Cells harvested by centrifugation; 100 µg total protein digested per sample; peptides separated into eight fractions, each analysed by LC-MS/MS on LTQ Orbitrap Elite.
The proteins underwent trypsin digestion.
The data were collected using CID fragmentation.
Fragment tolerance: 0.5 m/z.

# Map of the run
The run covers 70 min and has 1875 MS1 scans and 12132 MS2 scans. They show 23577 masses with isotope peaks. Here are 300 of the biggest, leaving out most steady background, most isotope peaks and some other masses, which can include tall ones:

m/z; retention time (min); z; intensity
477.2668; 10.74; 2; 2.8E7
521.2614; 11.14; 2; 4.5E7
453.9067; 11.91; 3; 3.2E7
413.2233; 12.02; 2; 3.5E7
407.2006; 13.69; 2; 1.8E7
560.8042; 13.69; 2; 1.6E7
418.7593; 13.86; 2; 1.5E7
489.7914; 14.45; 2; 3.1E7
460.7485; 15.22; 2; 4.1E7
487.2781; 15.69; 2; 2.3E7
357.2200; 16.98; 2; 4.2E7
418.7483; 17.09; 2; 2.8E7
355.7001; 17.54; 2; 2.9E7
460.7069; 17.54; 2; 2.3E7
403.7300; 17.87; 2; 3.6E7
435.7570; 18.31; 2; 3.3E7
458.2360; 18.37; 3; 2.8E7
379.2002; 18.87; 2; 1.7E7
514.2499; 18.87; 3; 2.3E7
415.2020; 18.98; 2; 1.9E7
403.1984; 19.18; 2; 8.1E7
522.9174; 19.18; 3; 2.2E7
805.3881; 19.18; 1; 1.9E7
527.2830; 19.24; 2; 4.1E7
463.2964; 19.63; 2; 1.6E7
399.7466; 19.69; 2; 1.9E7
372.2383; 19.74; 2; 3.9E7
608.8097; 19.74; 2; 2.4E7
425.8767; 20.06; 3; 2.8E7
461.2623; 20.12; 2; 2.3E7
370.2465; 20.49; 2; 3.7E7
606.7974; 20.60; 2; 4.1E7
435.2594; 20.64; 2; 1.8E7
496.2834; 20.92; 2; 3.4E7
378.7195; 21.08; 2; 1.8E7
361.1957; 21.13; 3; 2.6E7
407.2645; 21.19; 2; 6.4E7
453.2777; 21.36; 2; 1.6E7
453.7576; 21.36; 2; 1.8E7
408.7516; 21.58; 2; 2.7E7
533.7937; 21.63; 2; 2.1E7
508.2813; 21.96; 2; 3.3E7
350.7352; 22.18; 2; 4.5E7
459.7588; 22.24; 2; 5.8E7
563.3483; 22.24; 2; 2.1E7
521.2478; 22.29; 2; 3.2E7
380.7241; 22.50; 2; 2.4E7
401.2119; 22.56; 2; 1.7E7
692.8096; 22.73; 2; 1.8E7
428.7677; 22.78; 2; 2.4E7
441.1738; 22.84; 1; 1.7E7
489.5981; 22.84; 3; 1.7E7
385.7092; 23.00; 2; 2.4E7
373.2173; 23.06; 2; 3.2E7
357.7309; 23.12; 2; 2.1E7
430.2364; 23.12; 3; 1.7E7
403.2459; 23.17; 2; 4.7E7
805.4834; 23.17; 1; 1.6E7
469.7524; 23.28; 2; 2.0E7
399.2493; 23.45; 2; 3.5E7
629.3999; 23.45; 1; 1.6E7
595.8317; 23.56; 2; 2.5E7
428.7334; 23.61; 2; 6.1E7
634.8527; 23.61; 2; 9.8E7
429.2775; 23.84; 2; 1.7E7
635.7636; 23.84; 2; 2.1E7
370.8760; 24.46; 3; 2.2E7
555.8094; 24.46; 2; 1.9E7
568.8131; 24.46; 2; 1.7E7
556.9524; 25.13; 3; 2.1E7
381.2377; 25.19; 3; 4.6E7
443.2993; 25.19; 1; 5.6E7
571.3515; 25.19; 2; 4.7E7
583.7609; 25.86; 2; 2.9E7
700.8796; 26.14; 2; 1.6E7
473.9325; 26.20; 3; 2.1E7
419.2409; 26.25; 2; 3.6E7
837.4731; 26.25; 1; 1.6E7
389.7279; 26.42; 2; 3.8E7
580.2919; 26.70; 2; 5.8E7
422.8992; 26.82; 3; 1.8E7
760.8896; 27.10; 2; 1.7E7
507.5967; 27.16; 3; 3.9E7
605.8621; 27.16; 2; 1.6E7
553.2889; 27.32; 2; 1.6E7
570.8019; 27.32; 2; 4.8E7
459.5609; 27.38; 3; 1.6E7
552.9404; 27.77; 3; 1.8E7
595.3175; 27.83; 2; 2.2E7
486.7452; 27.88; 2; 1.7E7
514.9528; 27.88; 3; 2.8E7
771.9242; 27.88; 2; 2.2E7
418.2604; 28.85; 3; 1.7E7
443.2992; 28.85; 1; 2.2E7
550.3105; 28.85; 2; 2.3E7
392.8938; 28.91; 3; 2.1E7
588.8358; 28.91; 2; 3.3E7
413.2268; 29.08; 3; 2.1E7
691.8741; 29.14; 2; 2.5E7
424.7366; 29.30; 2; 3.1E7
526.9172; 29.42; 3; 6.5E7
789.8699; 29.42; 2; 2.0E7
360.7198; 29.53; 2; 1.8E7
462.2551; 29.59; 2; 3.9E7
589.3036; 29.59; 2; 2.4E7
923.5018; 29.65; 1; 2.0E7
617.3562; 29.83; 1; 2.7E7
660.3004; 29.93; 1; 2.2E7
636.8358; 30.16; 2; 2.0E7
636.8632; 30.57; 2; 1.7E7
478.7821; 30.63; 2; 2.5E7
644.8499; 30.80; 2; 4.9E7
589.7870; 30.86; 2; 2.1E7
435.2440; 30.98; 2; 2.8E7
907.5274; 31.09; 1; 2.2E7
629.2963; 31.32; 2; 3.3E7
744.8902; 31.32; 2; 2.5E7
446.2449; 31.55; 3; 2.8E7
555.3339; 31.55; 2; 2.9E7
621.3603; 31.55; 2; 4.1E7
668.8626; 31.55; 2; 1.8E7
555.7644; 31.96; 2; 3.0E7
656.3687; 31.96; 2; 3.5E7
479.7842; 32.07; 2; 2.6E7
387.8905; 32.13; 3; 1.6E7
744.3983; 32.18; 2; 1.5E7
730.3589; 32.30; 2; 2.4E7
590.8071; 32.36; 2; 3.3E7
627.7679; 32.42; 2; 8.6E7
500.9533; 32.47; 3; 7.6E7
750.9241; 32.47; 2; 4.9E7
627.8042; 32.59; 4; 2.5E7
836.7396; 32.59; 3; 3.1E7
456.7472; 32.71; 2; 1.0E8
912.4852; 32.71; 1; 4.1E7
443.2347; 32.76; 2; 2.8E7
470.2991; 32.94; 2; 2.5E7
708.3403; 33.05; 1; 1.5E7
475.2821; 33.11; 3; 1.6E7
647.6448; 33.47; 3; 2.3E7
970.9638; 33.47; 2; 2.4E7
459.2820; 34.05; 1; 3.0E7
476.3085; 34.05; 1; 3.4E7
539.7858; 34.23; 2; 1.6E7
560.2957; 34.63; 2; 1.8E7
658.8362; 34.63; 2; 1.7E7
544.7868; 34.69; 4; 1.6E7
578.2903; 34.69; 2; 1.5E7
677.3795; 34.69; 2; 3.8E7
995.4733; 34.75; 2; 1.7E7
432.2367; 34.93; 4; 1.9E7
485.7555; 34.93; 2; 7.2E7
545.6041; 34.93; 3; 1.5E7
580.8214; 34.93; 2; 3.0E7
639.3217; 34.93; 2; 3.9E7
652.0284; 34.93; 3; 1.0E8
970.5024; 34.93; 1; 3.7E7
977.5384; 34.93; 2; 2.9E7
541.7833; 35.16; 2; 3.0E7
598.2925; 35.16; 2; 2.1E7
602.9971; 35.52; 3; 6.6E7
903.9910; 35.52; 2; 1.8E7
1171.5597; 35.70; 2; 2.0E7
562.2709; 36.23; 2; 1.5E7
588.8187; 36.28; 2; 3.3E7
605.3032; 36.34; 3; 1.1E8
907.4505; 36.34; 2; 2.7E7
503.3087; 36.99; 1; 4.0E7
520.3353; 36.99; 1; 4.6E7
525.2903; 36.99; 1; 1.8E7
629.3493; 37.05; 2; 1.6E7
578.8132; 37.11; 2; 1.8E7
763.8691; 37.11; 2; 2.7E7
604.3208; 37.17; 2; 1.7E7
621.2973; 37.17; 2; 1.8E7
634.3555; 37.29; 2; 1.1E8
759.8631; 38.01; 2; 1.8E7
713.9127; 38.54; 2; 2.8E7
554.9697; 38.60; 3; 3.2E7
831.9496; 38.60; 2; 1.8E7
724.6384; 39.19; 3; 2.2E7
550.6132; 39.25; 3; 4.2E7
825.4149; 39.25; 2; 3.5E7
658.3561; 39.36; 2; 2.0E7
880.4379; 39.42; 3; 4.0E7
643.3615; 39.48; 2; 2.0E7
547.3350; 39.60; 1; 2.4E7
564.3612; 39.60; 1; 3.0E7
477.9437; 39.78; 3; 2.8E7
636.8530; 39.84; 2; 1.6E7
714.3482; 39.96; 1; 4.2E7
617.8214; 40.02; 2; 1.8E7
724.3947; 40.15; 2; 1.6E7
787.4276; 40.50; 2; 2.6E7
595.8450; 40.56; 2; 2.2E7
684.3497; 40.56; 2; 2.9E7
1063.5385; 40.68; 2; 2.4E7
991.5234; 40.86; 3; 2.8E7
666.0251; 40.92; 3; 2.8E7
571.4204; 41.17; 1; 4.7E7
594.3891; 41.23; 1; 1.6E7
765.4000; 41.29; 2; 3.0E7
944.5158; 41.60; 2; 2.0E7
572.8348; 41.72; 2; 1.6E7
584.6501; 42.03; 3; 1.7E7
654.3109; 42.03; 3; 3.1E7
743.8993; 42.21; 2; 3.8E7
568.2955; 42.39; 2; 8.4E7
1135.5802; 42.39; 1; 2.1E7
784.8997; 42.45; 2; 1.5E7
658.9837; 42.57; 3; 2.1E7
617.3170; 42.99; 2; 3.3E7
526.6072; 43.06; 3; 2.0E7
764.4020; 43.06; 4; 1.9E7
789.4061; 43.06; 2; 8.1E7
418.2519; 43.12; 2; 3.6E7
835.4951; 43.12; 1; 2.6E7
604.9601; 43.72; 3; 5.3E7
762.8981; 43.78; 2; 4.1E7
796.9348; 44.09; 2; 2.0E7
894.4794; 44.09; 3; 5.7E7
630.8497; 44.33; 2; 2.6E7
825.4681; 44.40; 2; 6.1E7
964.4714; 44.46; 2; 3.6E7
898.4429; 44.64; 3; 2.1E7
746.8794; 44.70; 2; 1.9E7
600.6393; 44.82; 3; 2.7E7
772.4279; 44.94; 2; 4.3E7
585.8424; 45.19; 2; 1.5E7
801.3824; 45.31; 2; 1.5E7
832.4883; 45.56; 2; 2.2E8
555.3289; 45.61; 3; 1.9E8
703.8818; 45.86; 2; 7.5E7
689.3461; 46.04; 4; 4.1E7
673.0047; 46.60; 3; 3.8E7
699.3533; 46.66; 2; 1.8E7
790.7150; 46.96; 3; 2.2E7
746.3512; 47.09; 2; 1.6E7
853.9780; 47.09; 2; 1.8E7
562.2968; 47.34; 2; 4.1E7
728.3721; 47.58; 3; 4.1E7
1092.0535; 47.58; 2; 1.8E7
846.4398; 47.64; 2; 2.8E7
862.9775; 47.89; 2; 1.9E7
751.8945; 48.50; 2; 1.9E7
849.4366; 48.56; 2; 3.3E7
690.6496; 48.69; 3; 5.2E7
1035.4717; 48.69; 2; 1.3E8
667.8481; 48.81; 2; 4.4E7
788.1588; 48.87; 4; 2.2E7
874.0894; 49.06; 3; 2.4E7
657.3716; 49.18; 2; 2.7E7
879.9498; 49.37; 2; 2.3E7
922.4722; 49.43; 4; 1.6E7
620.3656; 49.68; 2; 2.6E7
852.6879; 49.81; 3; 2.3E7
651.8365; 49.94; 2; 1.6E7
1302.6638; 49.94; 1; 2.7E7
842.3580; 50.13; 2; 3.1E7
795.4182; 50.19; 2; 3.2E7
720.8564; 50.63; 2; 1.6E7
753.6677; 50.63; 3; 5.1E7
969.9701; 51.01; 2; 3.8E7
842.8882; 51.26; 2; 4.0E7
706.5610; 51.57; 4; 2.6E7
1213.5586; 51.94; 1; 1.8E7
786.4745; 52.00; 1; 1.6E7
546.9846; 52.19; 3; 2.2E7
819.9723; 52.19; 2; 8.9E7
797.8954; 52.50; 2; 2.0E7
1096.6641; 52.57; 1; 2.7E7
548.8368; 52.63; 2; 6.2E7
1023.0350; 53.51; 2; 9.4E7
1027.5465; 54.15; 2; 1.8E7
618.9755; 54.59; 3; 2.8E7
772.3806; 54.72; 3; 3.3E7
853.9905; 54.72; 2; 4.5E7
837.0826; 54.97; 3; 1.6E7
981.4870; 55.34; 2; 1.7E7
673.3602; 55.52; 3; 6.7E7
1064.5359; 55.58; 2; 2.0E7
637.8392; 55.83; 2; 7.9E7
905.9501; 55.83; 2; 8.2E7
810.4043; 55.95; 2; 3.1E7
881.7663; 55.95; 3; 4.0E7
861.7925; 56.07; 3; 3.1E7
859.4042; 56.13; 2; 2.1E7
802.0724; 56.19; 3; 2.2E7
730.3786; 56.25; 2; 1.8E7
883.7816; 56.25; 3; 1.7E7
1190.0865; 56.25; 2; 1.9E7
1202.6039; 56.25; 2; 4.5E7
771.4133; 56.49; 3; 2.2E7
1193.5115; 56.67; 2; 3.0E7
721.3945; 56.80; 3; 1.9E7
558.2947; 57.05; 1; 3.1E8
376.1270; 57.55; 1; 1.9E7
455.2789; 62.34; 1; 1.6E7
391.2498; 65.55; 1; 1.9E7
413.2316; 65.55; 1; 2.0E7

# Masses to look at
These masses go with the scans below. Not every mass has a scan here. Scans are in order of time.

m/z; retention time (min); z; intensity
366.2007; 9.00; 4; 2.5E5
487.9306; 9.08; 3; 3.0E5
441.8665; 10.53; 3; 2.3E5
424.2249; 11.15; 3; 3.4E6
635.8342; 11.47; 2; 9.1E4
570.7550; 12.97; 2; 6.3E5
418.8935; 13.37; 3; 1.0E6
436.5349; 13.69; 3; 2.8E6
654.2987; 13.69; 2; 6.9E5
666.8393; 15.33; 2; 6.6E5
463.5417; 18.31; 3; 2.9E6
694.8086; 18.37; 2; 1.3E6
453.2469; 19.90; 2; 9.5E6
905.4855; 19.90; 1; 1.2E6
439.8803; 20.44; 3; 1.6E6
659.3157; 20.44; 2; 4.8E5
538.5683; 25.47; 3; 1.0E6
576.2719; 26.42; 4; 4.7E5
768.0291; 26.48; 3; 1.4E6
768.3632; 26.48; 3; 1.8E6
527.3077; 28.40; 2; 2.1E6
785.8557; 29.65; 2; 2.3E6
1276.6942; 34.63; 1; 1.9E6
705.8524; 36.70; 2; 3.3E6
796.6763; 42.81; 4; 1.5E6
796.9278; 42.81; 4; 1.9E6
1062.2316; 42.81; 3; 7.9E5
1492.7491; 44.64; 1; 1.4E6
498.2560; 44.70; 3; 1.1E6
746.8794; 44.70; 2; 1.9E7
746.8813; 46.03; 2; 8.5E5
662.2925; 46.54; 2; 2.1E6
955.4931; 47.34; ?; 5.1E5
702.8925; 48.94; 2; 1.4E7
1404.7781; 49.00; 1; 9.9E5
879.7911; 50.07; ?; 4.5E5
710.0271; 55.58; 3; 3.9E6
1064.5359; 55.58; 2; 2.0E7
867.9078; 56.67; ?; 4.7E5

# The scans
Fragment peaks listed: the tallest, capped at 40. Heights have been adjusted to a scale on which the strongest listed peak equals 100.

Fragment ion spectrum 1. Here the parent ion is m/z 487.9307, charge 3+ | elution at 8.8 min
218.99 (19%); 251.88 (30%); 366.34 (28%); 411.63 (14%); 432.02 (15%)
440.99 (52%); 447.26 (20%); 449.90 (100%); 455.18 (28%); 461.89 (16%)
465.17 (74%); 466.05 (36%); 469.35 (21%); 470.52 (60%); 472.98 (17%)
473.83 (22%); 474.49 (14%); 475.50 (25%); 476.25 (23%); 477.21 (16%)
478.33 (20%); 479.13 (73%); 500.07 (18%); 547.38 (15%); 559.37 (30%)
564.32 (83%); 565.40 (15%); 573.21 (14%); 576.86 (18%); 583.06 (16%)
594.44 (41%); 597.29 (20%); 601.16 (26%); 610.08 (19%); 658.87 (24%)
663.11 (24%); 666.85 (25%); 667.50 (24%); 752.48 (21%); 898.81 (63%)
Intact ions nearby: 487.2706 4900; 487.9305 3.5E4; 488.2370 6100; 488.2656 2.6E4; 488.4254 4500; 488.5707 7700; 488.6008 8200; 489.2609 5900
Marked peaks: 559.37 [y4]; 898.81 [y7 +PNQ]; 449.90 [y7(2+)]; 663.11 [y11(2+)]; 465.17 [b4]; 564.32 [b5 +V]; 594.44 [b10(2+)]; 447.26 [b4-H2O]; 547.38 [b5-NH3]; 366.34 [b3 or y9(3+)]; 565.40 [b5 M+1]
Potential peptides:
1) HNNVVPNQHFKK: 95%

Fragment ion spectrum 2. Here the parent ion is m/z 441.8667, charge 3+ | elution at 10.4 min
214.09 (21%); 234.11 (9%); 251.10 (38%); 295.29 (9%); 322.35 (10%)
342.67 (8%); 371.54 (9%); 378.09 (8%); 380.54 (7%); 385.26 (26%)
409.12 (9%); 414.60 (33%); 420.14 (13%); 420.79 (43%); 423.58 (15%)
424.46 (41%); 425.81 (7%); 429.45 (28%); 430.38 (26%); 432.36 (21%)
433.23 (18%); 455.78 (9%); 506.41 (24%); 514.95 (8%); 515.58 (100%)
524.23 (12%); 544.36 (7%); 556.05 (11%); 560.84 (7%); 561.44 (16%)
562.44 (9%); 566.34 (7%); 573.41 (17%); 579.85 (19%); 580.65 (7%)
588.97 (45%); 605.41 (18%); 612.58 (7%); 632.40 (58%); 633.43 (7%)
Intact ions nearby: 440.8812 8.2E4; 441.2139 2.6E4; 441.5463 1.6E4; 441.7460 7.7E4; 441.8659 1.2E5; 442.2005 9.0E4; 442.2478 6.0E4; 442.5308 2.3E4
Marked peaks: 573.41 [y4]; 515.58 [y8(2+)]; 588.97 [y9(2+) +M(ox)]; 295.29 [b2 +FM(ox)]; 524.23 [b4 +TQ]; 378.09 [b3-H2O]
Potential peptides:
1) FM(ox)TQVQHC(cam)EK: 90%

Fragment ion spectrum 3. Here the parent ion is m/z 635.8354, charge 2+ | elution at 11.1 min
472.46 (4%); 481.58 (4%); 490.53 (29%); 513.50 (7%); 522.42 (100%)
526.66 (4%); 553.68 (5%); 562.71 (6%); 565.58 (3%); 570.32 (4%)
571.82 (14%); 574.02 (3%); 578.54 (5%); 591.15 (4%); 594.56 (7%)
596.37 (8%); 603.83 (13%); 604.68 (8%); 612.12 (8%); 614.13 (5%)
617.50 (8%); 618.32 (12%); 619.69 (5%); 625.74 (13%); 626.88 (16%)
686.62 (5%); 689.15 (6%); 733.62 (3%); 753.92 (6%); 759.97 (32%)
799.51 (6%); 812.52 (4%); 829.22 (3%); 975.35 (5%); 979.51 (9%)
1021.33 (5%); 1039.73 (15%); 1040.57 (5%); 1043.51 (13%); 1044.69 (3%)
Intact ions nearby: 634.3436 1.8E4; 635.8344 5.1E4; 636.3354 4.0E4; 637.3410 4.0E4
Marked peaks: 799.51 [y7]; 1043.51 [y9 +PM(ox)]; 522.42 [y9(2+)]; 571.82 [y10(2+) +V]; 472.46 [b4]; 1039.73 [b9]; 626.88 [prec-H2O(2+)]; 1040.57 [b9 M+1]; 1044.69 [y9 M+1]
Potential peptides:
1) KVPM(ox)ITTHDGR: 95%

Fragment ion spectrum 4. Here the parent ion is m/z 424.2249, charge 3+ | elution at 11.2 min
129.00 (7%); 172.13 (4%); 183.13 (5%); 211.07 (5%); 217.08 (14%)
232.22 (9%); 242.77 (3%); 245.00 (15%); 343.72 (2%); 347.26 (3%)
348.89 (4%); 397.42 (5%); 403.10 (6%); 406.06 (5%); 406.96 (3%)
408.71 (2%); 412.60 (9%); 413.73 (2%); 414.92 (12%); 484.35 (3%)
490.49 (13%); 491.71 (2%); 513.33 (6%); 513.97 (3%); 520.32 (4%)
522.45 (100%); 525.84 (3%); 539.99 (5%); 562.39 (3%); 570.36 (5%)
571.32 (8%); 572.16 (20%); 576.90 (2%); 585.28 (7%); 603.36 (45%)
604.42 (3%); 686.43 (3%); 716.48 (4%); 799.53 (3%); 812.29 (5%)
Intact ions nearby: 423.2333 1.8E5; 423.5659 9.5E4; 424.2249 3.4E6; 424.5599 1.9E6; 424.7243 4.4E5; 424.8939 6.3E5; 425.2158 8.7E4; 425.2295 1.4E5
Same neutral mass as scan 3, in a different charge state and at about the same time. Recurring here: scan 3's y7, y9(2+) and y10(2+).
Marked peaks: 232.22 [y2 +GR]; 347.26 [y3 +D]; 484.35 [y4 +H]; 799.53 [y7 +ITT]; 522.45 [y9(2+) +PM(ox)]; 572.16 [y10(2+) +V]; 520.32 [b9(2+)]
Potential peptides:
1) KVPM(ox)ITTHDGR: 99%

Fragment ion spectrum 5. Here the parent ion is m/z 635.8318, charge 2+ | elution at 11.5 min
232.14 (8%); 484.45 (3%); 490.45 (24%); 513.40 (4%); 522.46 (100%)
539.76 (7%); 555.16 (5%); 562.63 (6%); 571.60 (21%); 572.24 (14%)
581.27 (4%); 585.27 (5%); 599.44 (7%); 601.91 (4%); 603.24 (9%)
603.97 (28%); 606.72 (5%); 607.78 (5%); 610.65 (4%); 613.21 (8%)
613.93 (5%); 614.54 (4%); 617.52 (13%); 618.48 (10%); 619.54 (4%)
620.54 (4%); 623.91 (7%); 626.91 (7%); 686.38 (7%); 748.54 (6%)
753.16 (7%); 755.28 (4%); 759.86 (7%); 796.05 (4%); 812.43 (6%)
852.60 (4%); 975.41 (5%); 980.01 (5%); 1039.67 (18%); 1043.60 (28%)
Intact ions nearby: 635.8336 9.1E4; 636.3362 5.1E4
Same neutral mass as scan 4, at another charge and at about the same time. Shared peaks include scan 4's y2, y4, y9(2+) and y10(2+).
Marked peaks: 232.14 [y2 +GR]; 484.45 [y4 +HD]; 1043.60 [y9]; 522.46 [y9(2+)]; 572.24 [y10(2+) +V]; 1039.67 [b9]; 626.91 [prec-H2O(2+)]
Potential peptides:
1) KVPM(ox)ITTHDGR: 98%

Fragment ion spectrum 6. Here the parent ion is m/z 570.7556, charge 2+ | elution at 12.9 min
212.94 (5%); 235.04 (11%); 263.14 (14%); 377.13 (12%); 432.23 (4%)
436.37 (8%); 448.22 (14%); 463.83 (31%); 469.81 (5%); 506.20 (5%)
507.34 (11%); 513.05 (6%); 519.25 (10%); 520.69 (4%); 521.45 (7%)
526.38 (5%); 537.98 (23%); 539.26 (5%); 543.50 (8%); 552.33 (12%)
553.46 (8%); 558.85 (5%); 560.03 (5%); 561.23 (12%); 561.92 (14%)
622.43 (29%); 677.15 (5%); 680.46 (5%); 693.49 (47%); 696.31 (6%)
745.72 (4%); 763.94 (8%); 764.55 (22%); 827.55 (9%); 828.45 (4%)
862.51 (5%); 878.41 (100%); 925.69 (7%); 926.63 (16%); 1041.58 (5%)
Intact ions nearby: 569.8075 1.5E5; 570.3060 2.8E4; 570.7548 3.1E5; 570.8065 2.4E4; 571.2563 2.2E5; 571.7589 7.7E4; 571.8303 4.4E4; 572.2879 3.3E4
Marked peaks: 436.37 [y3 +C(cam)EK]; 507.34 [y4 +A]; 622.43 [y5 +D]; 693.49 [y6 +A]; 764.55 [y7 +A]; 878.41 [y8 +N]; 1041.58 [y9 +Y]; 521.45 [y9(2+)]; 263.14 [b2 +VY]; 377.13 [b3 +N]; 448.22 [b4 +A]; 519.25 [b5 +A]; 235.04 [a2]; 561.92 [prec-H2O(2+)]
Potential peptides:
1) VYNAADAC(cam)EK: 99%

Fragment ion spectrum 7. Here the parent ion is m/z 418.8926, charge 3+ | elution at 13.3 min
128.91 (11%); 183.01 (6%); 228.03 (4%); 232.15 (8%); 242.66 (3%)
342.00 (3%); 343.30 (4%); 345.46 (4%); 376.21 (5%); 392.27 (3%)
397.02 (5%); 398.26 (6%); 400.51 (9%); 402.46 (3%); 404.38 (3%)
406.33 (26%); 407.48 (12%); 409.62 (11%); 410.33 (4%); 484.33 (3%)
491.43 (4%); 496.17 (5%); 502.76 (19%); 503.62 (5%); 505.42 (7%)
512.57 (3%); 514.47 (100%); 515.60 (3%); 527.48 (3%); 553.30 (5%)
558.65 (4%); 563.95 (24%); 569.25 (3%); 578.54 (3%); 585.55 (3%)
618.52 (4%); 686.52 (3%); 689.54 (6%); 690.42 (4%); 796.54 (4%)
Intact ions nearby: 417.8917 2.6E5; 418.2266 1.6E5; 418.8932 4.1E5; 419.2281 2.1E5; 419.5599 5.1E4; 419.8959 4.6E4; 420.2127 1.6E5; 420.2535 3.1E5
Relative to scan 5, the neutral mass is about 15.99 Da lighter. Recurring here: scan 5's y2 and y4. Moved by the same mass, divided by the ion's charge: scan 5's y9(2+) to 514.47, y10(2+) to 563.95.
Marked peaks: 232.15 [y2 +GR]; 484.33 [y4 +HD]; 400.51 [y7(2+) +ITT]; 514.47 [y9(2+) +PM]; 563.95 [y10(2+) +V]; 228.03 [b2 +KV]; 569.25 [b5 +PMI]
Potential peptides:
1) KVPMITTHDGR: 99%

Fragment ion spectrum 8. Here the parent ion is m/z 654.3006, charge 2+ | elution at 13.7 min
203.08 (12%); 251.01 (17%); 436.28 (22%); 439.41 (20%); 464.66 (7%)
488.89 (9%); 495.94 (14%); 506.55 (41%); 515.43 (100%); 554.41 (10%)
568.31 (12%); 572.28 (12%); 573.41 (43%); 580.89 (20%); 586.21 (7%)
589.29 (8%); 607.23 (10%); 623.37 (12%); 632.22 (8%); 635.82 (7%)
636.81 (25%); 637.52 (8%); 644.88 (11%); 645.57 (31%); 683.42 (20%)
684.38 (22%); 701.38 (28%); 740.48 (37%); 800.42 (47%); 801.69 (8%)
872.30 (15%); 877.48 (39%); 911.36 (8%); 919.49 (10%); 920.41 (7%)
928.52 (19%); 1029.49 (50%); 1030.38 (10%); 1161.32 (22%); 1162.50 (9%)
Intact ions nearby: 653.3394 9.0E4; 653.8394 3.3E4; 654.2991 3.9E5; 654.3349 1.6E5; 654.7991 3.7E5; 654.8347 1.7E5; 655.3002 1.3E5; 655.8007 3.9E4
Against scan 2, this peptide measures about 15.99 Da lighter. Recurring here: scan 2's y4 and y8(2+). Shifted by that mass, divided by the ion's charge: scan 2's y9(2+) to 580.89.
Marked peaks: 436.28 [y3 +C(cam)EK]; 573.41 [y4 +H]; 701.38 [y5 +Q]; 800.42 [y6 +V]; 928.52 [y7 +Q]; 464.66 [y7(2+)]; 1029.49 [y8 +T]; 515.43 [y8(2+)]; 580.89 [y9(2+) +M]; 607.23 [b5]; 683.42 [y5-H2O]; 684.38 [y5-NH3]; 911.36 [y7-NH3]; 589.29 [b5-H2O]; 645.57 [prec-H2O(2+)]; 1030.38 [y8 M+1]
Potential peptides:
1) FMTQVQHC(cam)EK: 99%

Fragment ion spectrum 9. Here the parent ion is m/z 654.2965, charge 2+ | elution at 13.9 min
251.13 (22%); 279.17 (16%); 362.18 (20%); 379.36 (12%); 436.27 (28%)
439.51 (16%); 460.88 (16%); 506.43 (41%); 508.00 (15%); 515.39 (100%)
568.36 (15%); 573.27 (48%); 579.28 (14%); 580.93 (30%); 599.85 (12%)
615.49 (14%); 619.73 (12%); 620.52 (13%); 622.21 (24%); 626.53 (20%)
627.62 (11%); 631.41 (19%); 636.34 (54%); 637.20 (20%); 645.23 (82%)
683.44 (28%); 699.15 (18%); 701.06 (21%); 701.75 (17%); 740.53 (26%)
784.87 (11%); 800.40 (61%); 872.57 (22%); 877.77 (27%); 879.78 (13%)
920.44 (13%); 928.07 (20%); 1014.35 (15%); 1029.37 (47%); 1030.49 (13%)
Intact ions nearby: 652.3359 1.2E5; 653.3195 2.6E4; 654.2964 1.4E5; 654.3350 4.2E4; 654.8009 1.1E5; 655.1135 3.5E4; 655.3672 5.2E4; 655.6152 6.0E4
Same precursor as scan 8 and at about the same time. Recurring here: scan 8's y3, y4, y6, y8, y8(2+) and y9(2+).
Marked peaks: 436.27 [y3 +C(cam)EK]; 573.27 [y4 +H]; 800.40 [y6 +VQ]; 1029.37 [y8 +TQ]; 515.39 [y8(2+)]; 580.93 [y9(2+) +M]; 279.17 [b2 +FM]; 872.57 [b7]; 506.43 [y8-H2O(2+)]; 362.18 [b3-H2O]; 1014.35 [b8-H2O]; 251.13 [a2]; 508.00 [b4 or b8-H2O(2+)]; 645.23 [prec-H2O(2+)]; 1030.49 [y8 M+1]
Potential peptides:
1) FMTQVQHC(cam)EK: 99%

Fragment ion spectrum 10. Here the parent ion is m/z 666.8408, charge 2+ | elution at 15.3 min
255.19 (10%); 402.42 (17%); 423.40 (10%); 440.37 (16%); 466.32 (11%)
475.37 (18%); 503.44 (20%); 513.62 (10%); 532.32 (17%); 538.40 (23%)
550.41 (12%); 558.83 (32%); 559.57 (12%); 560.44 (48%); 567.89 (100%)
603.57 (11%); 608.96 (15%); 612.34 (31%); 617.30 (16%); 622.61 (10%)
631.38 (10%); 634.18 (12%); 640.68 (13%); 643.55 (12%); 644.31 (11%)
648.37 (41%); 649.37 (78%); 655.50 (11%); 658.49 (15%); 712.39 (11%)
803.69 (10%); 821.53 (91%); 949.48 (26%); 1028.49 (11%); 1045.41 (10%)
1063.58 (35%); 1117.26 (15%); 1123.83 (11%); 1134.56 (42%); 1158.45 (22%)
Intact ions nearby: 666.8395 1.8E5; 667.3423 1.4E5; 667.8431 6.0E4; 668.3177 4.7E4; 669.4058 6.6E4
Marked peaks: 402.42 [y3 +NIR]; 503.44 [y4 +T]; 560.44 [y5 +G]; 821.53 [y7 +C(cam)T]; 949.48 [y8 +Q]; 475.37 [y8(2+)]; 1063.58 [y9 +N]; 532.32 [y9(2+)]; 1134.56 [y10 +A]; 567.89 [y10(2+)]; 617.30 [y11(2+) +V]; 655.50 [b6-NH3]; 1028.49 [b10-NH3]
Potential peptides:
1) VVANQC(cam)TGTNIR: 99%

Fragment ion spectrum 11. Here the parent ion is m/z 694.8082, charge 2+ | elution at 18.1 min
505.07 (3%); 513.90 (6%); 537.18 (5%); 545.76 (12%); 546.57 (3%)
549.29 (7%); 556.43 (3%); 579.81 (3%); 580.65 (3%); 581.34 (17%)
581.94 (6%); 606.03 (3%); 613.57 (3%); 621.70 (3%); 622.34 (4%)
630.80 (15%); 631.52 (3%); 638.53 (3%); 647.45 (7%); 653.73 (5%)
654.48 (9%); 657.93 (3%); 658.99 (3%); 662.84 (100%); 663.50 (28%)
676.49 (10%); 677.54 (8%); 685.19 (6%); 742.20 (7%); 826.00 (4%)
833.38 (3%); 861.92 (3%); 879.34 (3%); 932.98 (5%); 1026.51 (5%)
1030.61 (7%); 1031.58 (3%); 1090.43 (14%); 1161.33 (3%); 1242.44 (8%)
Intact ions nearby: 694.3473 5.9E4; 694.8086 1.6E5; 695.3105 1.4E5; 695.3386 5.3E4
Marked peaks: 742.20 [y5]; 879.34 [y6 +H]; 1090.43 [y8 +PN]; 545.76 [y8(2+)]; 1161.33 [y9 +A]; 581.34 [y9(2+)]; 647.45 [b6]; 833.38 [b7 +W]; 1242.44 [b10 +M(ox)M(ox)D]
Potential peptides:
1) LNAPNHWM(ox)M(ox)DK: 99%

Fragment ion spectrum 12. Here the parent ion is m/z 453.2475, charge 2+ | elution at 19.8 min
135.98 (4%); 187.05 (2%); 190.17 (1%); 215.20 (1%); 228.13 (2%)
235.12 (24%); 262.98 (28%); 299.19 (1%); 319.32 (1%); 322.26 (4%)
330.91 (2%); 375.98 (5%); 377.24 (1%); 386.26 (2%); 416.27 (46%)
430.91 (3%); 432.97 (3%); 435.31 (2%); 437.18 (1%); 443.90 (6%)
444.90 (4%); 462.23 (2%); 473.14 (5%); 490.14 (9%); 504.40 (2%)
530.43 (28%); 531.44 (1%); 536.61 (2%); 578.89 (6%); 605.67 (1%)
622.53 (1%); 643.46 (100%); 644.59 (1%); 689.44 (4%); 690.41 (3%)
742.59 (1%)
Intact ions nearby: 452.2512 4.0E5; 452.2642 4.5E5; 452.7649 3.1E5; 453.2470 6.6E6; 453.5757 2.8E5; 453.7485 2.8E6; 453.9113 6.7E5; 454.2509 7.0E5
Marked peaks: 416.27 [y4]; 530.43 [y5 +N]; 643.46 [y6 +L]; 322.26 [y6(2+)]; 262.98 [b2 +YV]; 490.14 [b4 +LN]; 473.14 [b4-NH3]; 235.12 [a2]; 531.44 [y5 M+1]; 644.59 [y6 M+1]
Potential peptides:
1) YVLNPSGR: 99%

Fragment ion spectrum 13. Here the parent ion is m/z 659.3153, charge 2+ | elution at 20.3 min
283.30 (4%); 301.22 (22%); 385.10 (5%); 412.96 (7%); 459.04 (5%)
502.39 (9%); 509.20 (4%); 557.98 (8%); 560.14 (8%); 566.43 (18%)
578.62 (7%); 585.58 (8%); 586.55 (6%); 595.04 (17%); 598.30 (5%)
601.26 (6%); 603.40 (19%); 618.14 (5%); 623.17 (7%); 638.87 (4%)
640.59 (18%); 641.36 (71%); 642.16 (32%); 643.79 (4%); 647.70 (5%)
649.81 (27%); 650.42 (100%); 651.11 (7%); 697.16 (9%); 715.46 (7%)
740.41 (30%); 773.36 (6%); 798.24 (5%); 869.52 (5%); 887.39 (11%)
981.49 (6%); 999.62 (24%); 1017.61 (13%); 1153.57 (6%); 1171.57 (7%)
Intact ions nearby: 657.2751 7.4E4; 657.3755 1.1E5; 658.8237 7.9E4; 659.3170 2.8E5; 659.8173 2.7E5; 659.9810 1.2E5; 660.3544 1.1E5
Marked peaks: 301.22 [y3 +PGK]; 502.39 [y5 +SN]; 603.40 [y6 +T]; 740.41 [y7 +H]; 887.39 [y8 +F]; 566.43 [y10(2+) +PF]; 595.04 [y11(2+) +G]; 715.46 [b6]; 1017.61 [b9 +TSN]; 1171.57 [b11 +PG]; 283.30 [y3-H2O]; 869.52 [y8-H2O]; 999.62 [b9-H2O]; 1153.57 [b11-H2O]; 650.42 [prec-H2O(2+)]
Potential peptides:
1) EGPFFHTSNPGK: 99%

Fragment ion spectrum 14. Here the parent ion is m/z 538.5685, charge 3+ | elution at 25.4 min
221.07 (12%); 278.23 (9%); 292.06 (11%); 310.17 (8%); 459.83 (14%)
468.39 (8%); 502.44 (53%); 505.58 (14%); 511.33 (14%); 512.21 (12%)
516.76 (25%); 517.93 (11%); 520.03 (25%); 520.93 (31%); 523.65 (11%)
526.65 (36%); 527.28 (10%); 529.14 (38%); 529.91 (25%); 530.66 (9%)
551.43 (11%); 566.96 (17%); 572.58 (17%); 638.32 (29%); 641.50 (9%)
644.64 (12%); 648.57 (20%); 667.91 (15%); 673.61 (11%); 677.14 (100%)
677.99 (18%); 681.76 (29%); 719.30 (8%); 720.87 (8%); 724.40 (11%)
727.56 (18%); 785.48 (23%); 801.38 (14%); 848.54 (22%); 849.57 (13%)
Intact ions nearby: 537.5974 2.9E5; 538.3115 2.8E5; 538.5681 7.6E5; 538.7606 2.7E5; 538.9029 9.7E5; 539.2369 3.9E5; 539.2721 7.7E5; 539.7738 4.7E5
Marked peaks: 468.39 [y4]; 801.38 [y7 +GEM(ox)]; 523.65 [y9(2+) +ML]; 566.96 [y10(2+) +S]; 648.57 [y11(2+) +Y]; 677.14 [y12(2+) +G]; 727.56 [y13(2+) +T]
Potential peptides:
1) C(cam)TGYSMLGEM(ox)GVHR: 65%
2) C(cam)TGYSM(ox)LGEMGVHR: 35%
The doubt is over which residue is modified.

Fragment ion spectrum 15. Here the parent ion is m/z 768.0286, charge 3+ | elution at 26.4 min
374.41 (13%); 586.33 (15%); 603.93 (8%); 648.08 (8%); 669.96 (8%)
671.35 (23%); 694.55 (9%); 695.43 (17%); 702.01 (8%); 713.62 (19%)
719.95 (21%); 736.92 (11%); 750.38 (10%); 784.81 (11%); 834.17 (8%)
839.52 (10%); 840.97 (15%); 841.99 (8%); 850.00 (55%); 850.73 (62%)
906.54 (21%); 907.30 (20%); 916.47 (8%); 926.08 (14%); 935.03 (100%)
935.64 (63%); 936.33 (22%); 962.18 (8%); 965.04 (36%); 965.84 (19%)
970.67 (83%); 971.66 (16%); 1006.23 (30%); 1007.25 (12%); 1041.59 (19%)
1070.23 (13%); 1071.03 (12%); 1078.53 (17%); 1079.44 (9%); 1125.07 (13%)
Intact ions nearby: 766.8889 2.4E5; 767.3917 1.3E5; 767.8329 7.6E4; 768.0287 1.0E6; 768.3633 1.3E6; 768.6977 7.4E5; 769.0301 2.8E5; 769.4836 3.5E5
Marked peaks: 374.41 [y4]; 586.33 [y6 +PD]; 839.52 [y8 +PR]; 719.95 [y13(2+)]; 784.81 [y14(2+) +E]; 850.00 [y15(2+) +M]; 906.54 [y16(2+) +I]; 935.03 [y17(2+) +G]; 970.67 [y18(2+) +A]; 1006.23 [y19(2+) +A]; 671.35 [y19(3+)]; 1041.59 [y20(2+) +A]; 1070.23 [y21(2+) +G]; 965.04 [b18(2+)]; 1078.53 [b21(2+) +GGI]; 926.08 [y17-H2O(2+)]
Potential peptides:
1) YGAAAGIMETC(cam)SHNPRPDGGIK: 99%

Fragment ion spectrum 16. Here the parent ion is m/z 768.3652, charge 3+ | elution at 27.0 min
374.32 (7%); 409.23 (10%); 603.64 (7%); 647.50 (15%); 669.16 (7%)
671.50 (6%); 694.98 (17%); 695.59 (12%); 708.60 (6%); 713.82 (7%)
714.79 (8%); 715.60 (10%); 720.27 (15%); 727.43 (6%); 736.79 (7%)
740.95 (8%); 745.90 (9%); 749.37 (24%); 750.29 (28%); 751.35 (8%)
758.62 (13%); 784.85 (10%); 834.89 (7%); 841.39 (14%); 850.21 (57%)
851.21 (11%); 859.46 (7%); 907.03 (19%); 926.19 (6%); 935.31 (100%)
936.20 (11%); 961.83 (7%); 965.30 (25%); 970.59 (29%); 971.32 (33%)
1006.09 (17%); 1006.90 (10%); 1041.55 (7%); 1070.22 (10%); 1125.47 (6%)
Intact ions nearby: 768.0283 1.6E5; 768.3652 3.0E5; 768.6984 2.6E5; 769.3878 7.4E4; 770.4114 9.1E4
Marked peaks: 374.32 [y4]; 669.16 [y12(2+)]; 720.27 [y13(2+) +T]; 784.85 [y14(2+) +E]; 850.21 [y15(2+) +M]; 935.31 [y17(2+) +GI]; 970.59 [y18(2+) +A]; 647.50 [y18(3+)]; 1006.09 [y19(2+) +A]; 1041.55 [y20(2+) +A]; 694.98 [y20(3+)]; 1070.22 [y21(2+) +G]; 1125.47 [b11]; 965.30 [b10 or b18(2+)]
Potential peptides:
1) YGAAAGIMETC(cam)SHNPRPDGGIK isolated at M+1: 75%
2) YGAAAGIMETC(cam)SHN(deam)PRPDGGIK: 20%
The extra dalton could be deamidation or an isotope peak.

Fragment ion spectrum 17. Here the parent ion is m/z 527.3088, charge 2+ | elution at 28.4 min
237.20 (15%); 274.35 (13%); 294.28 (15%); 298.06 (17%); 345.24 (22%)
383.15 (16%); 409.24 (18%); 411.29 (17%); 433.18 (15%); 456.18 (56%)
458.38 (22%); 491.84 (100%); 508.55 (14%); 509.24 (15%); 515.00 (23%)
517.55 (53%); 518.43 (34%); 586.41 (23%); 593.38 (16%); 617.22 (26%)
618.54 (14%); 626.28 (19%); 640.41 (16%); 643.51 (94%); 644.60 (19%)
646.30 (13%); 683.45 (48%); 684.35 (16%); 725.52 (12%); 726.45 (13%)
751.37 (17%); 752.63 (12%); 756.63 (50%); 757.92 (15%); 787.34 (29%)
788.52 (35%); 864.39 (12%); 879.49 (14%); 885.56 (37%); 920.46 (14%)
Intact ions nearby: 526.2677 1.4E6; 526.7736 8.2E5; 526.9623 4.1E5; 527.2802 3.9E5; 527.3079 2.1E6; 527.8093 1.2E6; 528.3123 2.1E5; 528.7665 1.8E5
Marked peaks: 274.35 [y2 +VR]; 345.24 [y3 +A]; 458.38 [y4 +I]; 586.41 [y5 +Q]; 643.51 [y6 +G]; 756.63 [y7 +L]; 885.56 [y8 +E]; 491.84 [y9(2+) +P]; 298.06 [b3 +APE]; 411.29 [b4 +L]; 879.49 [b9]; 644.60 [y6 M+1]
Potential peptides:
1) APELGQIAVR: 99%

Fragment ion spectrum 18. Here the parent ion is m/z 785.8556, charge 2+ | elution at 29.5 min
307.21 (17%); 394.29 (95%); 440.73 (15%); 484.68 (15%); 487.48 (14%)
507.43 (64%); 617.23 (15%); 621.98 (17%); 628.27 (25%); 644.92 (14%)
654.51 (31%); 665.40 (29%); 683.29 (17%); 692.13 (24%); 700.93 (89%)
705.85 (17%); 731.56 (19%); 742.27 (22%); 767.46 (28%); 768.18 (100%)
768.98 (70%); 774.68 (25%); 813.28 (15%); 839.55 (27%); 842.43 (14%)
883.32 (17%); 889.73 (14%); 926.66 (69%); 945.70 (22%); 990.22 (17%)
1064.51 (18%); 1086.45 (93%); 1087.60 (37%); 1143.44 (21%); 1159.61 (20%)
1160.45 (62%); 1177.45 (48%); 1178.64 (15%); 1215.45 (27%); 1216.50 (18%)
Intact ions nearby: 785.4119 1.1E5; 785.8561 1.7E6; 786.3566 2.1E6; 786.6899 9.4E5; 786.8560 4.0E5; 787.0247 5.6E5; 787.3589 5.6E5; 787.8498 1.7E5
Marked peaks: 307.21 [y2 +C(cam)K]; 394.29 [y3 +S]; 507.43 [y4 +L]; 654.51 [y5 +F]; 768.18 [y6 +N]; 839.55 [y7 +A]; 926.66 [y8 +S]; 1086.45 [y9 +C(cam)]; 1215.45 [y10 +E]; 665.40 [y11(2+) +N]; 700.93 [y12(2+) +A]; 1064.51 [b10]; 1177.45 [b11 +L]; 628.27 [b6-NH3]; 1159.61 [b11-H2O]; 617.23 [a6]; 1087.60 [y9 M+1]; 1178.64 [b11 M+1]; 1216.50 [y10 M+1]
Potential peptides:
1) AVANEC(cam)SANFLSC(cam)K: 99%

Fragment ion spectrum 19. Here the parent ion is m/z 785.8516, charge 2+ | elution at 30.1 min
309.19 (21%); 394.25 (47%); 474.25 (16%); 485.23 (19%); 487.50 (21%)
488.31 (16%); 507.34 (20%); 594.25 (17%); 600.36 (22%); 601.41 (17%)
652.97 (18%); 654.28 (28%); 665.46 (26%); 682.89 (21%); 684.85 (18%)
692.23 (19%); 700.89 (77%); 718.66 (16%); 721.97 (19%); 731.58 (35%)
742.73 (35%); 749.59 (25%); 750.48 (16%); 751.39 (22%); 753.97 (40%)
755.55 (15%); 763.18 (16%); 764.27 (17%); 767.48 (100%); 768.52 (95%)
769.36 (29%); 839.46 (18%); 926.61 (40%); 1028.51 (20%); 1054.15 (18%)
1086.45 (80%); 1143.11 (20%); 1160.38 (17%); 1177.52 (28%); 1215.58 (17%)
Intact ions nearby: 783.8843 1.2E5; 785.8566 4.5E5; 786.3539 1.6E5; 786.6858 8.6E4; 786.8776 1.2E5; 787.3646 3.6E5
Same precursor as scan 18. The peaks in common include scan 18's y4, y5, y7, y8, y9, y10, y11(2+) and y12(2+).
Marked peaks: 394.25 [y3 +SC(cam)K]; 507.34 [y4 +L]; 654.28 [y5 +F]; 839.46 [y7 +AN]; 926.61 [y8 +S]; 1086.45 [y9 +C(cam)]; 1215.58 [y10 +E]; 665.46 [y11(2+) +N]; 700.89 [y12(2+) +A]; 485.23 [b5]; 1177.52 [b11]; 751.39 [y6-NH3]
Potential peptides:
1) AVANEC(cam)SANFLSC(cam)K: 99%

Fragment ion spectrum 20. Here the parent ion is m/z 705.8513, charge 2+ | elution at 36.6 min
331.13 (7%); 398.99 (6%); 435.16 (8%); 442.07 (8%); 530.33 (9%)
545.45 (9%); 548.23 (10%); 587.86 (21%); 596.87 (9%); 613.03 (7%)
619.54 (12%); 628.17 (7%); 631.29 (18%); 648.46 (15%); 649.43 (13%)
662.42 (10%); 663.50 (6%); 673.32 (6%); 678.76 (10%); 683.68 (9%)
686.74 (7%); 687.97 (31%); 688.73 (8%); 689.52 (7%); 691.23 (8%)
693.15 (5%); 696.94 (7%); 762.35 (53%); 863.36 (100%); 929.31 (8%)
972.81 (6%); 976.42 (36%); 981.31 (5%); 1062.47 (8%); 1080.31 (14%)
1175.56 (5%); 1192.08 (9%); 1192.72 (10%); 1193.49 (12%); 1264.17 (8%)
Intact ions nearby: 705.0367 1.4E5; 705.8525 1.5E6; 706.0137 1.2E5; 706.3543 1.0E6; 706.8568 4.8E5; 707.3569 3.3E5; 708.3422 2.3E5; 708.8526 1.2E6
Marked peaks: 331.13 [y3 +LAK]; 545.45 [y5 +DV]; 762.35 [y7 +GC(cam)]; 863.36 [y8 +T]; 976.42 [y9 +L]; 1192.72 [y11 +SE]; 596.87 [y11(2+)]; 435.16 [b4]; 548.23 [b5 +L]; 981.31 [b9]; 1080.31 [b10 +V]; 1193.49 [b11 +L]; 587.86 [y11-H2O(2+)]; 530.33 [b5-H2O]; 631.29 [b6-H2O]; 1062.47 [b10-H2O]; 696.94 [prec-H2O(2+)]
Potential peptides:
1) FASELTGC(cam)DVLAK: 99%

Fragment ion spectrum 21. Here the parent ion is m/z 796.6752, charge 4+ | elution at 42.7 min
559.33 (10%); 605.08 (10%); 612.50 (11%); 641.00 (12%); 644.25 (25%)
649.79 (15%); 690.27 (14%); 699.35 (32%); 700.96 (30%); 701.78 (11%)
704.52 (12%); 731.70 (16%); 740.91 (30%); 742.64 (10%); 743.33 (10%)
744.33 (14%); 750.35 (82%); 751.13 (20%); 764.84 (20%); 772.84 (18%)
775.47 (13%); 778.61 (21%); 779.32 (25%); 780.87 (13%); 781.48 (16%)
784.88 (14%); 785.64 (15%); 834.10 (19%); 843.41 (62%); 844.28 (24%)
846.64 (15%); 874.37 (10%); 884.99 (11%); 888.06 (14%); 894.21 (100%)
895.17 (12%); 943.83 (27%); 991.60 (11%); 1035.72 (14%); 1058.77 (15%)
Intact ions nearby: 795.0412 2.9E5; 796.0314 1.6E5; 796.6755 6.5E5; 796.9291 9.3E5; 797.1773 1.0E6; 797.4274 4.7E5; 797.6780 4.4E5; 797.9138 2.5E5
Marked peaks: 731.70 [y6]; 846.64 [y7 +D]; 700.96 [y13(2+)]; 894.21 [y17(2+)]; 943.83 [y18(2+) +V]; 699.35 [b13(2+)]; 750.35 [b14(2+) +T]; 843.41 [b16(2+) or y16(2+)]
Potential peptides:
1) LVSETLKDDPSIVTVSVNPASGKDSDIQLR: 90%

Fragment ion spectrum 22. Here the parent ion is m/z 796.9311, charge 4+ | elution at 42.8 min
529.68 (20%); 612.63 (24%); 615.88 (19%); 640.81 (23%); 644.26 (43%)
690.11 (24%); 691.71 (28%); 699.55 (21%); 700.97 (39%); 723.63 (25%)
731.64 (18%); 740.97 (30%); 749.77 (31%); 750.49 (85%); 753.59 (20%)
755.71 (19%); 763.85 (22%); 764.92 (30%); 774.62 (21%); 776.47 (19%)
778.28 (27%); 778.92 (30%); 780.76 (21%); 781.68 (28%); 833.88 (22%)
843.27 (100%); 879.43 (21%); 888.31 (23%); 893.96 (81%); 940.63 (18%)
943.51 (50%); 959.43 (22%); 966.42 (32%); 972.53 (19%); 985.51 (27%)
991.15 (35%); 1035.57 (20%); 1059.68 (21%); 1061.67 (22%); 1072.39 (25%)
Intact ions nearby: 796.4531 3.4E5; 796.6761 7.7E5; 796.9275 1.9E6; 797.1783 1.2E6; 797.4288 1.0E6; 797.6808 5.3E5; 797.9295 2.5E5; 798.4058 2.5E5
Marked peaks: 644.26 [y5]; 700.97 [y13(2+)]; 893.96 [y17(2+)]; 943.51 [y18(2+) +V]; 699.55 [b13(2+)]; 749.77 [b14(2+) +T]; 966.42 [b28(3+)]; 940.63 [b18-H2O(2+)]; 843.27 [b16(2+) or y16(2+)]; 991.15 [y28(3+) or y19-H2O(2+)]
Potential peptides:
1) LVSETLKDDPSIVTVSVNPASGKDSDIQLR isolated at M+1: 90%

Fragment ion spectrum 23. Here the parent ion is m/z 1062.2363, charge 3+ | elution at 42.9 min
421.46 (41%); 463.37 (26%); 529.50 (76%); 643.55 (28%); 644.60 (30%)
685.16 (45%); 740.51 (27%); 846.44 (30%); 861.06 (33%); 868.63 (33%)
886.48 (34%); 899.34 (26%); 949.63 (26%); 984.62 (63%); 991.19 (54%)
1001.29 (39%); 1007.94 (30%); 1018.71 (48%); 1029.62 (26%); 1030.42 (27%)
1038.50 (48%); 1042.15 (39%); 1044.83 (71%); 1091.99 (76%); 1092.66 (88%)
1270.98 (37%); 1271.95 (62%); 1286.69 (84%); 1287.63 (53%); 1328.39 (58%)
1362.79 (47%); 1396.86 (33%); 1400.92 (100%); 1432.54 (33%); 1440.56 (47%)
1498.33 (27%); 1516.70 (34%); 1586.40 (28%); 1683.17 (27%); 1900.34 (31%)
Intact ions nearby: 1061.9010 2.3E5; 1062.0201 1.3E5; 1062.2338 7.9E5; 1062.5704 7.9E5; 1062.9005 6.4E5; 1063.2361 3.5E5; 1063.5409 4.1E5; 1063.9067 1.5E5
Marked peaks: 529.50 [y4]; 644.60 [y5 +D]; 846.44 [y7 +DS]; 1286.69 [y12]; 1400.92 [y13 +N]; 1091.99 [y21(2+)]; 643.55 [b6]; 886.48 [b8 +KD]; 1001.29 [b9 +D]; 949.63 [b18(2+)]; 1328.39 [b26(2+)]; 991.19 [y28(3+) or y19-H2O(2+)]; 1270.98 [b25(2+) or y24(2+)]; 1287.63 [y12 M+1]
Potential peptides:
1) LVSETLKDDPSIVTVSVNPASGKDSDIQLR isolated at M+1: 90%

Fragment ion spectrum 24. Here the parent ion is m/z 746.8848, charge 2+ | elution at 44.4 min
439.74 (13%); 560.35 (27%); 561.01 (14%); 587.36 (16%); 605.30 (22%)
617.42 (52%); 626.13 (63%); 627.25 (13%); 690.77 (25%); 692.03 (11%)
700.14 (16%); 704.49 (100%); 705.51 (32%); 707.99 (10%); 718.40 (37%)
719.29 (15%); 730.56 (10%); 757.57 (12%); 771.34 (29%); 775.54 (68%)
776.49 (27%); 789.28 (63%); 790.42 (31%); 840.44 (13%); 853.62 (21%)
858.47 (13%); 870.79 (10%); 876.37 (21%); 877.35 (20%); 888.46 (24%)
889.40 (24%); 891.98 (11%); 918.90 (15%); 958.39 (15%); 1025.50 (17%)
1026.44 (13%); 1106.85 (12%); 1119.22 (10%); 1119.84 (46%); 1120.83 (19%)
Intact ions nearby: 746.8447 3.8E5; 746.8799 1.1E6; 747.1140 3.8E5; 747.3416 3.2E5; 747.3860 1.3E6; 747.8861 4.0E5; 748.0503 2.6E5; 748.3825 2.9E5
Marked peaks: 617.42 [y5]; 704.49 [y6 +S]; 775.54 [y7 +A]; 888.46 [y8 +I]; 605.30 [b6]; 718.40 [b7 +I]; 789.28 [b8 +A]; 876.37 [b9 +S]; 587.36 [b6-H2O]; 771.34 [b8-H2O]; 858.47 [b9-H2O]; 705.51 [y6 M+1]; 719.29 [b7 M+1]; 776.49 [y7 M+1]; 790.42 [b8 M+1]
Potential peptides:
1) TGEVFAIASPDVMR: 90%

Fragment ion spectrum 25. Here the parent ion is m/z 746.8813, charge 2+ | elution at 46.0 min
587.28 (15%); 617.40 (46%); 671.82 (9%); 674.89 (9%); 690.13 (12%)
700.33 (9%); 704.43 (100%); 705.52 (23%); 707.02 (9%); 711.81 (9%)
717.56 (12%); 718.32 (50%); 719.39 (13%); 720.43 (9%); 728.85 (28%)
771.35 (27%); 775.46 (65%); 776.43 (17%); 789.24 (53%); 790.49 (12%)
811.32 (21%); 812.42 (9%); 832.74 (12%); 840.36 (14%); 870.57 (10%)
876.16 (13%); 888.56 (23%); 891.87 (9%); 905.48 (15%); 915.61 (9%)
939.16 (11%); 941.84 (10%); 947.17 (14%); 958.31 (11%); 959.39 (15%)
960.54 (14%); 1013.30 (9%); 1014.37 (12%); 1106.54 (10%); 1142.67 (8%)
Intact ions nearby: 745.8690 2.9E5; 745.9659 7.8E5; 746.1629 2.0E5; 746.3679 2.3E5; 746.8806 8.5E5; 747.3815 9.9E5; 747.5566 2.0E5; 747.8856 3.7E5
Same precursor as scan 24, but 2 min later. The peaks in common include that scan's b7, b8, y5, y6, y7 and y8.
Marked peaks: 617.40 [y5]; 704.43 [y6 +S]; 775.46 [y7 +A]; 888.56 [y8 +I]; 959.39 [y9 +A]; 1106.54 [y10 +F]; 718.32 [b7]; 789.24 [b8 +A]; 587.28 [b6-H2O]; 700.33 [b7-H2O]; 771.35 [b8-H2O]; 705.52 [y6 M+1]; 719.39 [b7 M+1]; 776.43 [y7 M+1]
Potential peptides:
1) TGEVFAIASPDVMR: 90%

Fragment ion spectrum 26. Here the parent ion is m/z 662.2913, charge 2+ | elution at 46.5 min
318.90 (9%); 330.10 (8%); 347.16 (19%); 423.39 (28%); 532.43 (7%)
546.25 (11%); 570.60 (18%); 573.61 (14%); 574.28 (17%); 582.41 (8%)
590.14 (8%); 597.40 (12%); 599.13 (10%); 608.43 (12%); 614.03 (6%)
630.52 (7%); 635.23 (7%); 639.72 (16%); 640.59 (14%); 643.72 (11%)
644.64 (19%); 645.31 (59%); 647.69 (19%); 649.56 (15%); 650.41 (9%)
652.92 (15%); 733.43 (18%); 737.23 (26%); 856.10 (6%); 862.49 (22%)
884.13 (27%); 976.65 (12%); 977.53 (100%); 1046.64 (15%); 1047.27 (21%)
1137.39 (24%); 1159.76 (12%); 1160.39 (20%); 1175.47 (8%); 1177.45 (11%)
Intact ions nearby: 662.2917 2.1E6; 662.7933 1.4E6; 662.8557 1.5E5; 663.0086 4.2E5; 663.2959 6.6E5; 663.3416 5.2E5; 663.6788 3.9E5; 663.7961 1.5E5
Marked peaks: 423.39 [y3 +YIK]; 733.43 [y5 +YF]; 862.49 [y6 +E]; 977.53 [y7 +D]; 1137.39 [y8 +C(cam)]; 347.16 [b2 +WC(cam)]; 1177.45 [b8]; 330.10 [b2-NH3]
Potential peptides:
1) WC(cam)DEYFYIK: 99%

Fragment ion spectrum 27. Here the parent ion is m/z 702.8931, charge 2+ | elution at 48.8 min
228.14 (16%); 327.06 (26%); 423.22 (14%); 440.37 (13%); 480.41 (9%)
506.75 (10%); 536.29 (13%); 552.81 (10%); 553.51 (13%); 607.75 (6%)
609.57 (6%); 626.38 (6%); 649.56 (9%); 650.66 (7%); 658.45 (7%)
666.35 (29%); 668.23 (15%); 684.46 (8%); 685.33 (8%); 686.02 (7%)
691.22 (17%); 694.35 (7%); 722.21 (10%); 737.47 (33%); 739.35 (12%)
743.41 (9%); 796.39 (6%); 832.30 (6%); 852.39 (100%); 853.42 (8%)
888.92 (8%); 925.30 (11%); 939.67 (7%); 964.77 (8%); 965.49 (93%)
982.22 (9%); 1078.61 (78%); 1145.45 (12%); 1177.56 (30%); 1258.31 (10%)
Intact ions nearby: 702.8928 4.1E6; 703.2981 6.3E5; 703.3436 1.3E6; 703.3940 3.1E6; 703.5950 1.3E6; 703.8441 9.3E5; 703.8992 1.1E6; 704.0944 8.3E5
Marked peaks: 480.41 [y4]; 666.35 [y6 +GE]; 737.47 [y7 +A]; 852.39 [y8 +D]; 965.49 [y9 +L]; 1078.61 [y10 +L]; 1177.56 [y11 +V]; 228.14 [b2 +LN]; 327.06 [b3 +V]; 440.37 [b4 +L]; 553.51 [b5 +L]; 668.23 [b6 +D]; 739.35 [b7 +A]; 796.39 [b8 +G]; 925.30 [b9 +E]; 1145.45 [b11 +GY]; 536.29 [b5-NH3]; 423.22 [y3 or b4-NH3]; 853.42 [y8 M+1]
Potential peptides:
1) LNVLLDAGEGYLK: 99%

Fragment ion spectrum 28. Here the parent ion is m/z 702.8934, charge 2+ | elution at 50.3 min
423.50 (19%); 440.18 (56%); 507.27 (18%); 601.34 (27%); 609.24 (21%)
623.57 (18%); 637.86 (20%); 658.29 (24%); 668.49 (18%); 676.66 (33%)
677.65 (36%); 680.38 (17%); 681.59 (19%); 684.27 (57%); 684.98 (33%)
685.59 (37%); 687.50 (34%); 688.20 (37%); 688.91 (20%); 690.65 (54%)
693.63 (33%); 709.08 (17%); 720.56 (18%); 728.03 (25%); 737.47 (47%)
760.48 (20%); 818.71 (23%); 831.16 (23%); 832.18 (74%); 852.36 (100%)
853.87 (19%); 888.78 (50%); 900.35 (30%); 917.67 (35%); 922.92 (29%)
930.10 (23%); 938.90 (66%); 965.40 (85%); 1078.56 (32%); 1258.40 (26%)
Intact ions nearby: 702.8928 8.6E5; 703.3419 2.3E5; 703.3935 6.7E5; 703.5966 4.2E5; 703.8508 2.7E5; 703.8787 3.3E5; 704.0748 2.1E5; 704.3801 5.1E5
The same precursor as scan 27, but 2 min later. Recurring here: that scan's b4, b6, y7, y8, y9 and y10.
Marked peaks: 609.24 [y5]; 737.47 [y7 +AG]; 852.36 [y8 +D]; 965.40 [y9 +L]; 1078.56 [y10 +L]; 440.18 [b4]; 668.49 [b6 +LD]; 693.63 [prec-H2O(2+)]
Potential peptides:
1) LNVLLDAGEGYLK: 99%

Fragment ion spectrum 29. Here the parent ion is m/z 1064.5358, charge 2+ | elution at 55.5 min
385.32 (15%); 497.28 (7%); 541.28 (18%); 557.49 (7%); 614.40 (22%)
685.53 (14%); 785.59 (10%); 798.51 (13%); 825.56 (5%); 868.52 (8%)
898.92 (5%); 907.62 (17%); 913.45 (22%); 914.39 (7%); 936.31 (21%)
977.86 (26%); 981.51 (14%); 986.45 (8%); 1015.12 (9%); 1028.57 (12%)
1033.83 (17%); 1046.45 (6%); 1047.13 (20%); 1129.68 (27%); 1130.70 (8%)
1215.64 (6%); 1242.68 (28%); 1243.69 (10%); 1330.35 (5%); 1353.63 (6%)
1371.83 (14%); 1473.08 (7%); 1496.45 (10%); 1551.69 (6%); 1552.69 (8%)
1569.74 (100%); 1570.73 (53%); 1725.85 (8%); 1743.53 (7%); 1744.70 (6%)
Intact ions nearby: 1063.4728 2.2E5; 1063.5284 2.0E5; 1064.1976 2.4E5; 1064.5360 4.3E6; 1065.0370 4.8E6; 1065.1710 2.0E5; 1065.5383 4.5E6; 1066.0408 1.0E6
Marked peaks: 385.32 [y3 +LPR]; 557.49 [y5 +GD]; 614.40 [y6 +G]; 685.53 [y7 +A]; 798.51 [y8 +L]; 913.45 [y9 +D]; 1028.57 [y10 +D]; 1129.68 [y11 +T]; 1242.68 [y12 +L]; 1371.83 [y13 +E]; 1569.74 [y15 +PT]; 785.59 [y15(2+)]; 907.62 [y17(2+) +PF]; 936.31 [y18(2+) +G]; 986.45 [y19(2+) +T]; 1015.12 [y20(2+) +G]; 1215.64 [b12]; 1353.63 [y13-H2O]; 1551.69 [y15-H2O]; 541.28 [b6-H2O]; 868.52 [b9-H2O]; 981.51 [b10-H2O]; 1725.85 [b18-H2O]; 914.39 [y9 M+1]; 1130.70 [y11 M+1]; 1243.69 [y12 M+1]; 1570.73 [y15 M+1]
Potential peptides:
1) VGTGPFPTELTDDLAGGDLPR: 99%

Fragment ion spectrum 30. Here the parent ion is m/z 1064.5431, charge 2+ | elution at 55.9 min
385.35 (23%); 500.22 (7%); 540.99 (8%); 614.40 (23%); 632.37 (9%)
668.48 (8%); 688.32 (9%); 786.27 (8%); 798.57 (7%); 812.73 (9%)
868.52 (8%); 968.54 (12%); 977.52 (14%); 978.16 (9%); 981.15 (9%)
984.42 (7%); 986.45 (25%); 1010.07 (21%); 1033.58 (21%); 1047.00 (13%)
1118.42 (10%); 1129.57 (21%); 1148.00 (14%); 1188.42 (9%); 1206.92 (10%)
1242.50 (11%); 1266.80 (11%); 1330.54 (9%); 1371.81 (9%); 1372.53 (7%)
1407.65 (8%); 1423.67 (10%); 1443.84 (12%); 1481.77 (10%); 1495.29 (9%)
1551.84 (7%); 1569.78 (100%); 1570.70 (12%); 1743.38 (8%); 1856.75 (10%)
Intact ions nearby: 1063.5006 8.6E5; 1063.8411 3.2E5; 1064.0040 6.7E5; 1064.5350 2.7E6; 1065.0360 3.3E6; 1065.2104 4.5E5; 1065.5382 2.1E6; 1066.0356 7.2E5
The same precursor as scan 29 and at about the same time. Recurring here: scan 29's y3, y6, y8, y11, y12, y13, y15 and y19(2+).
Marked peaks: 385.35 [y3 +LPR]; 500.22 [y4 +D]; 614.40 [y6 +GG]; 798.57 [y8 +LA]; 1129.57 [y11 +TDD]; 1242.50 [y12 +L]; 1371.81 [y13 +E]; 1569.78 [y15 +PT]; 986.45 [y19(2+)]; 1330.54 [b13]; 1443.84 [b14 +L]; 1856.75 [b19]; 668.48 [y7-NH3]; 1551.84 [y15-H2O]; 868.52 [b9-H2O]; 1570.70 [y15 M+1]
Potential peptides:
1) VGTGPFPTELTDDLAGGDLPR: 90%

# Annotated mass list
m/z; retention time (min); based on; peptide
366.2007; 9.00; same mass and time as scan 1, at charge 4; HNNVVPNQHFKK
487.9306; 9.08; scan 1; HNNVVPNQHFKK
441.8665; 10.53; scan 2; FM(ox)TQVQHC(cam)EK
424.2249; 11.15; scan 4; KVPM(ox)ITTHDGR
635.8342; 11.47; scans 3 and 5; KVPM(ox)ITTHDGR
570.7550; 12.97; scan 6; VYNAADAC(cam)EK
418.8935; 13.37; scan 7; KVPMITTHDGR
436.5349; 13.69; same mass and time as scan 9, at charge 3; FMTQVQHC(cam)EK
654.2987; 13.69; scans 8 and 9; FMTQVQHC(cam)EK
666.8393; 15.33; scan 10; VVANQC(cam)TGTNIR
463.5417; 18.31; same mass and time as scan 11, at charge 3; LNAPNHWM(ox)M(ox)DK
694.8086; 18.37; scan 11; LNAPNHWM(ox)M(ox)DK
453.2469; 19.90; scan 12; YVLNPSGR
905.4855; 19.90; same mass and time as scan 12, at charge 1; YVLNPSGR
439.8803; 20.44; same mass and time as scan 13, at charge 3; EGPFFHTSNPGK
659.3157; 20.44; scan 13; EGPFFHTSNPGK
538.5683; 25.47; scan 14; C(cam)TGYSMLGEM(ox)GVHR (site uncertain)
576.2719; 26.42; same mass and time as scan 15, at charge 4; YGAAAGIMETC(cam)SHNPRPDGGIK
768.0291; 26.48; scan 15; YGAAAGIMETC(cam)SHNPRPDGGIK
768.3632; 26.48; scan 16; YGAAAGIMETC(cam)SHNPRPDGGIK isolated at M+1 (uncertain)
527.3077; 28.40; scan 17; APELGQIAVR
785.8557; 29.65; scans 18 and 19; AVANEC(cam)SANFLSC(cam)K
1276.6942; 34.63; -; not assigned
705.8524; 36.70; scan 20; FASELTGC(cam)DVLAK
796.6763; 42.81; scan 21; LVSETLKDDPSIVTVSVNPASGKDSDIQLR
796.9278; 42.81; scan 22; LVSETLKDDPSIVTVSVNPASGKDSDIQLR isolated at M+1
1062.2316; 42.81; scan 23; LVSETLKDDPSIVTVSVNPASGKDSDIQLR isolated at M+1
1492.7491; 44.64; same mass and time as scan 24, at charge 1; TGEVFAIASPDVMR
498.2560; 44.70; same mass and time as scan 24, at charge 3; TGEVFAIASPDVMR
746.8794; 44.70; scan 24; TGEVFAIASPDVMR
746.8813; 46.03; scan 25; TGEVFAIASPDVMR
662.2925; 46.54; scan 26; WC(cam)DEYFYIK
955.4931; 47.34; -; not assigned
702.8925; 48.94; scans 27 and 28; LNVLLDAGEGYLK
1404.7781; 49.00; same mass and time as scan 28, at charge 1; LNVLLDAGEGYLK
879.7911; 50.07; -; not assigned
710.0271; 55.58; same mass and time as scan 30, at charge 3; VGTGPFPTELTDDLAGGDLPR
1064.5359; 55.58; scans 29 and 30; VGTGPFPTELTDDLAGGDLPR
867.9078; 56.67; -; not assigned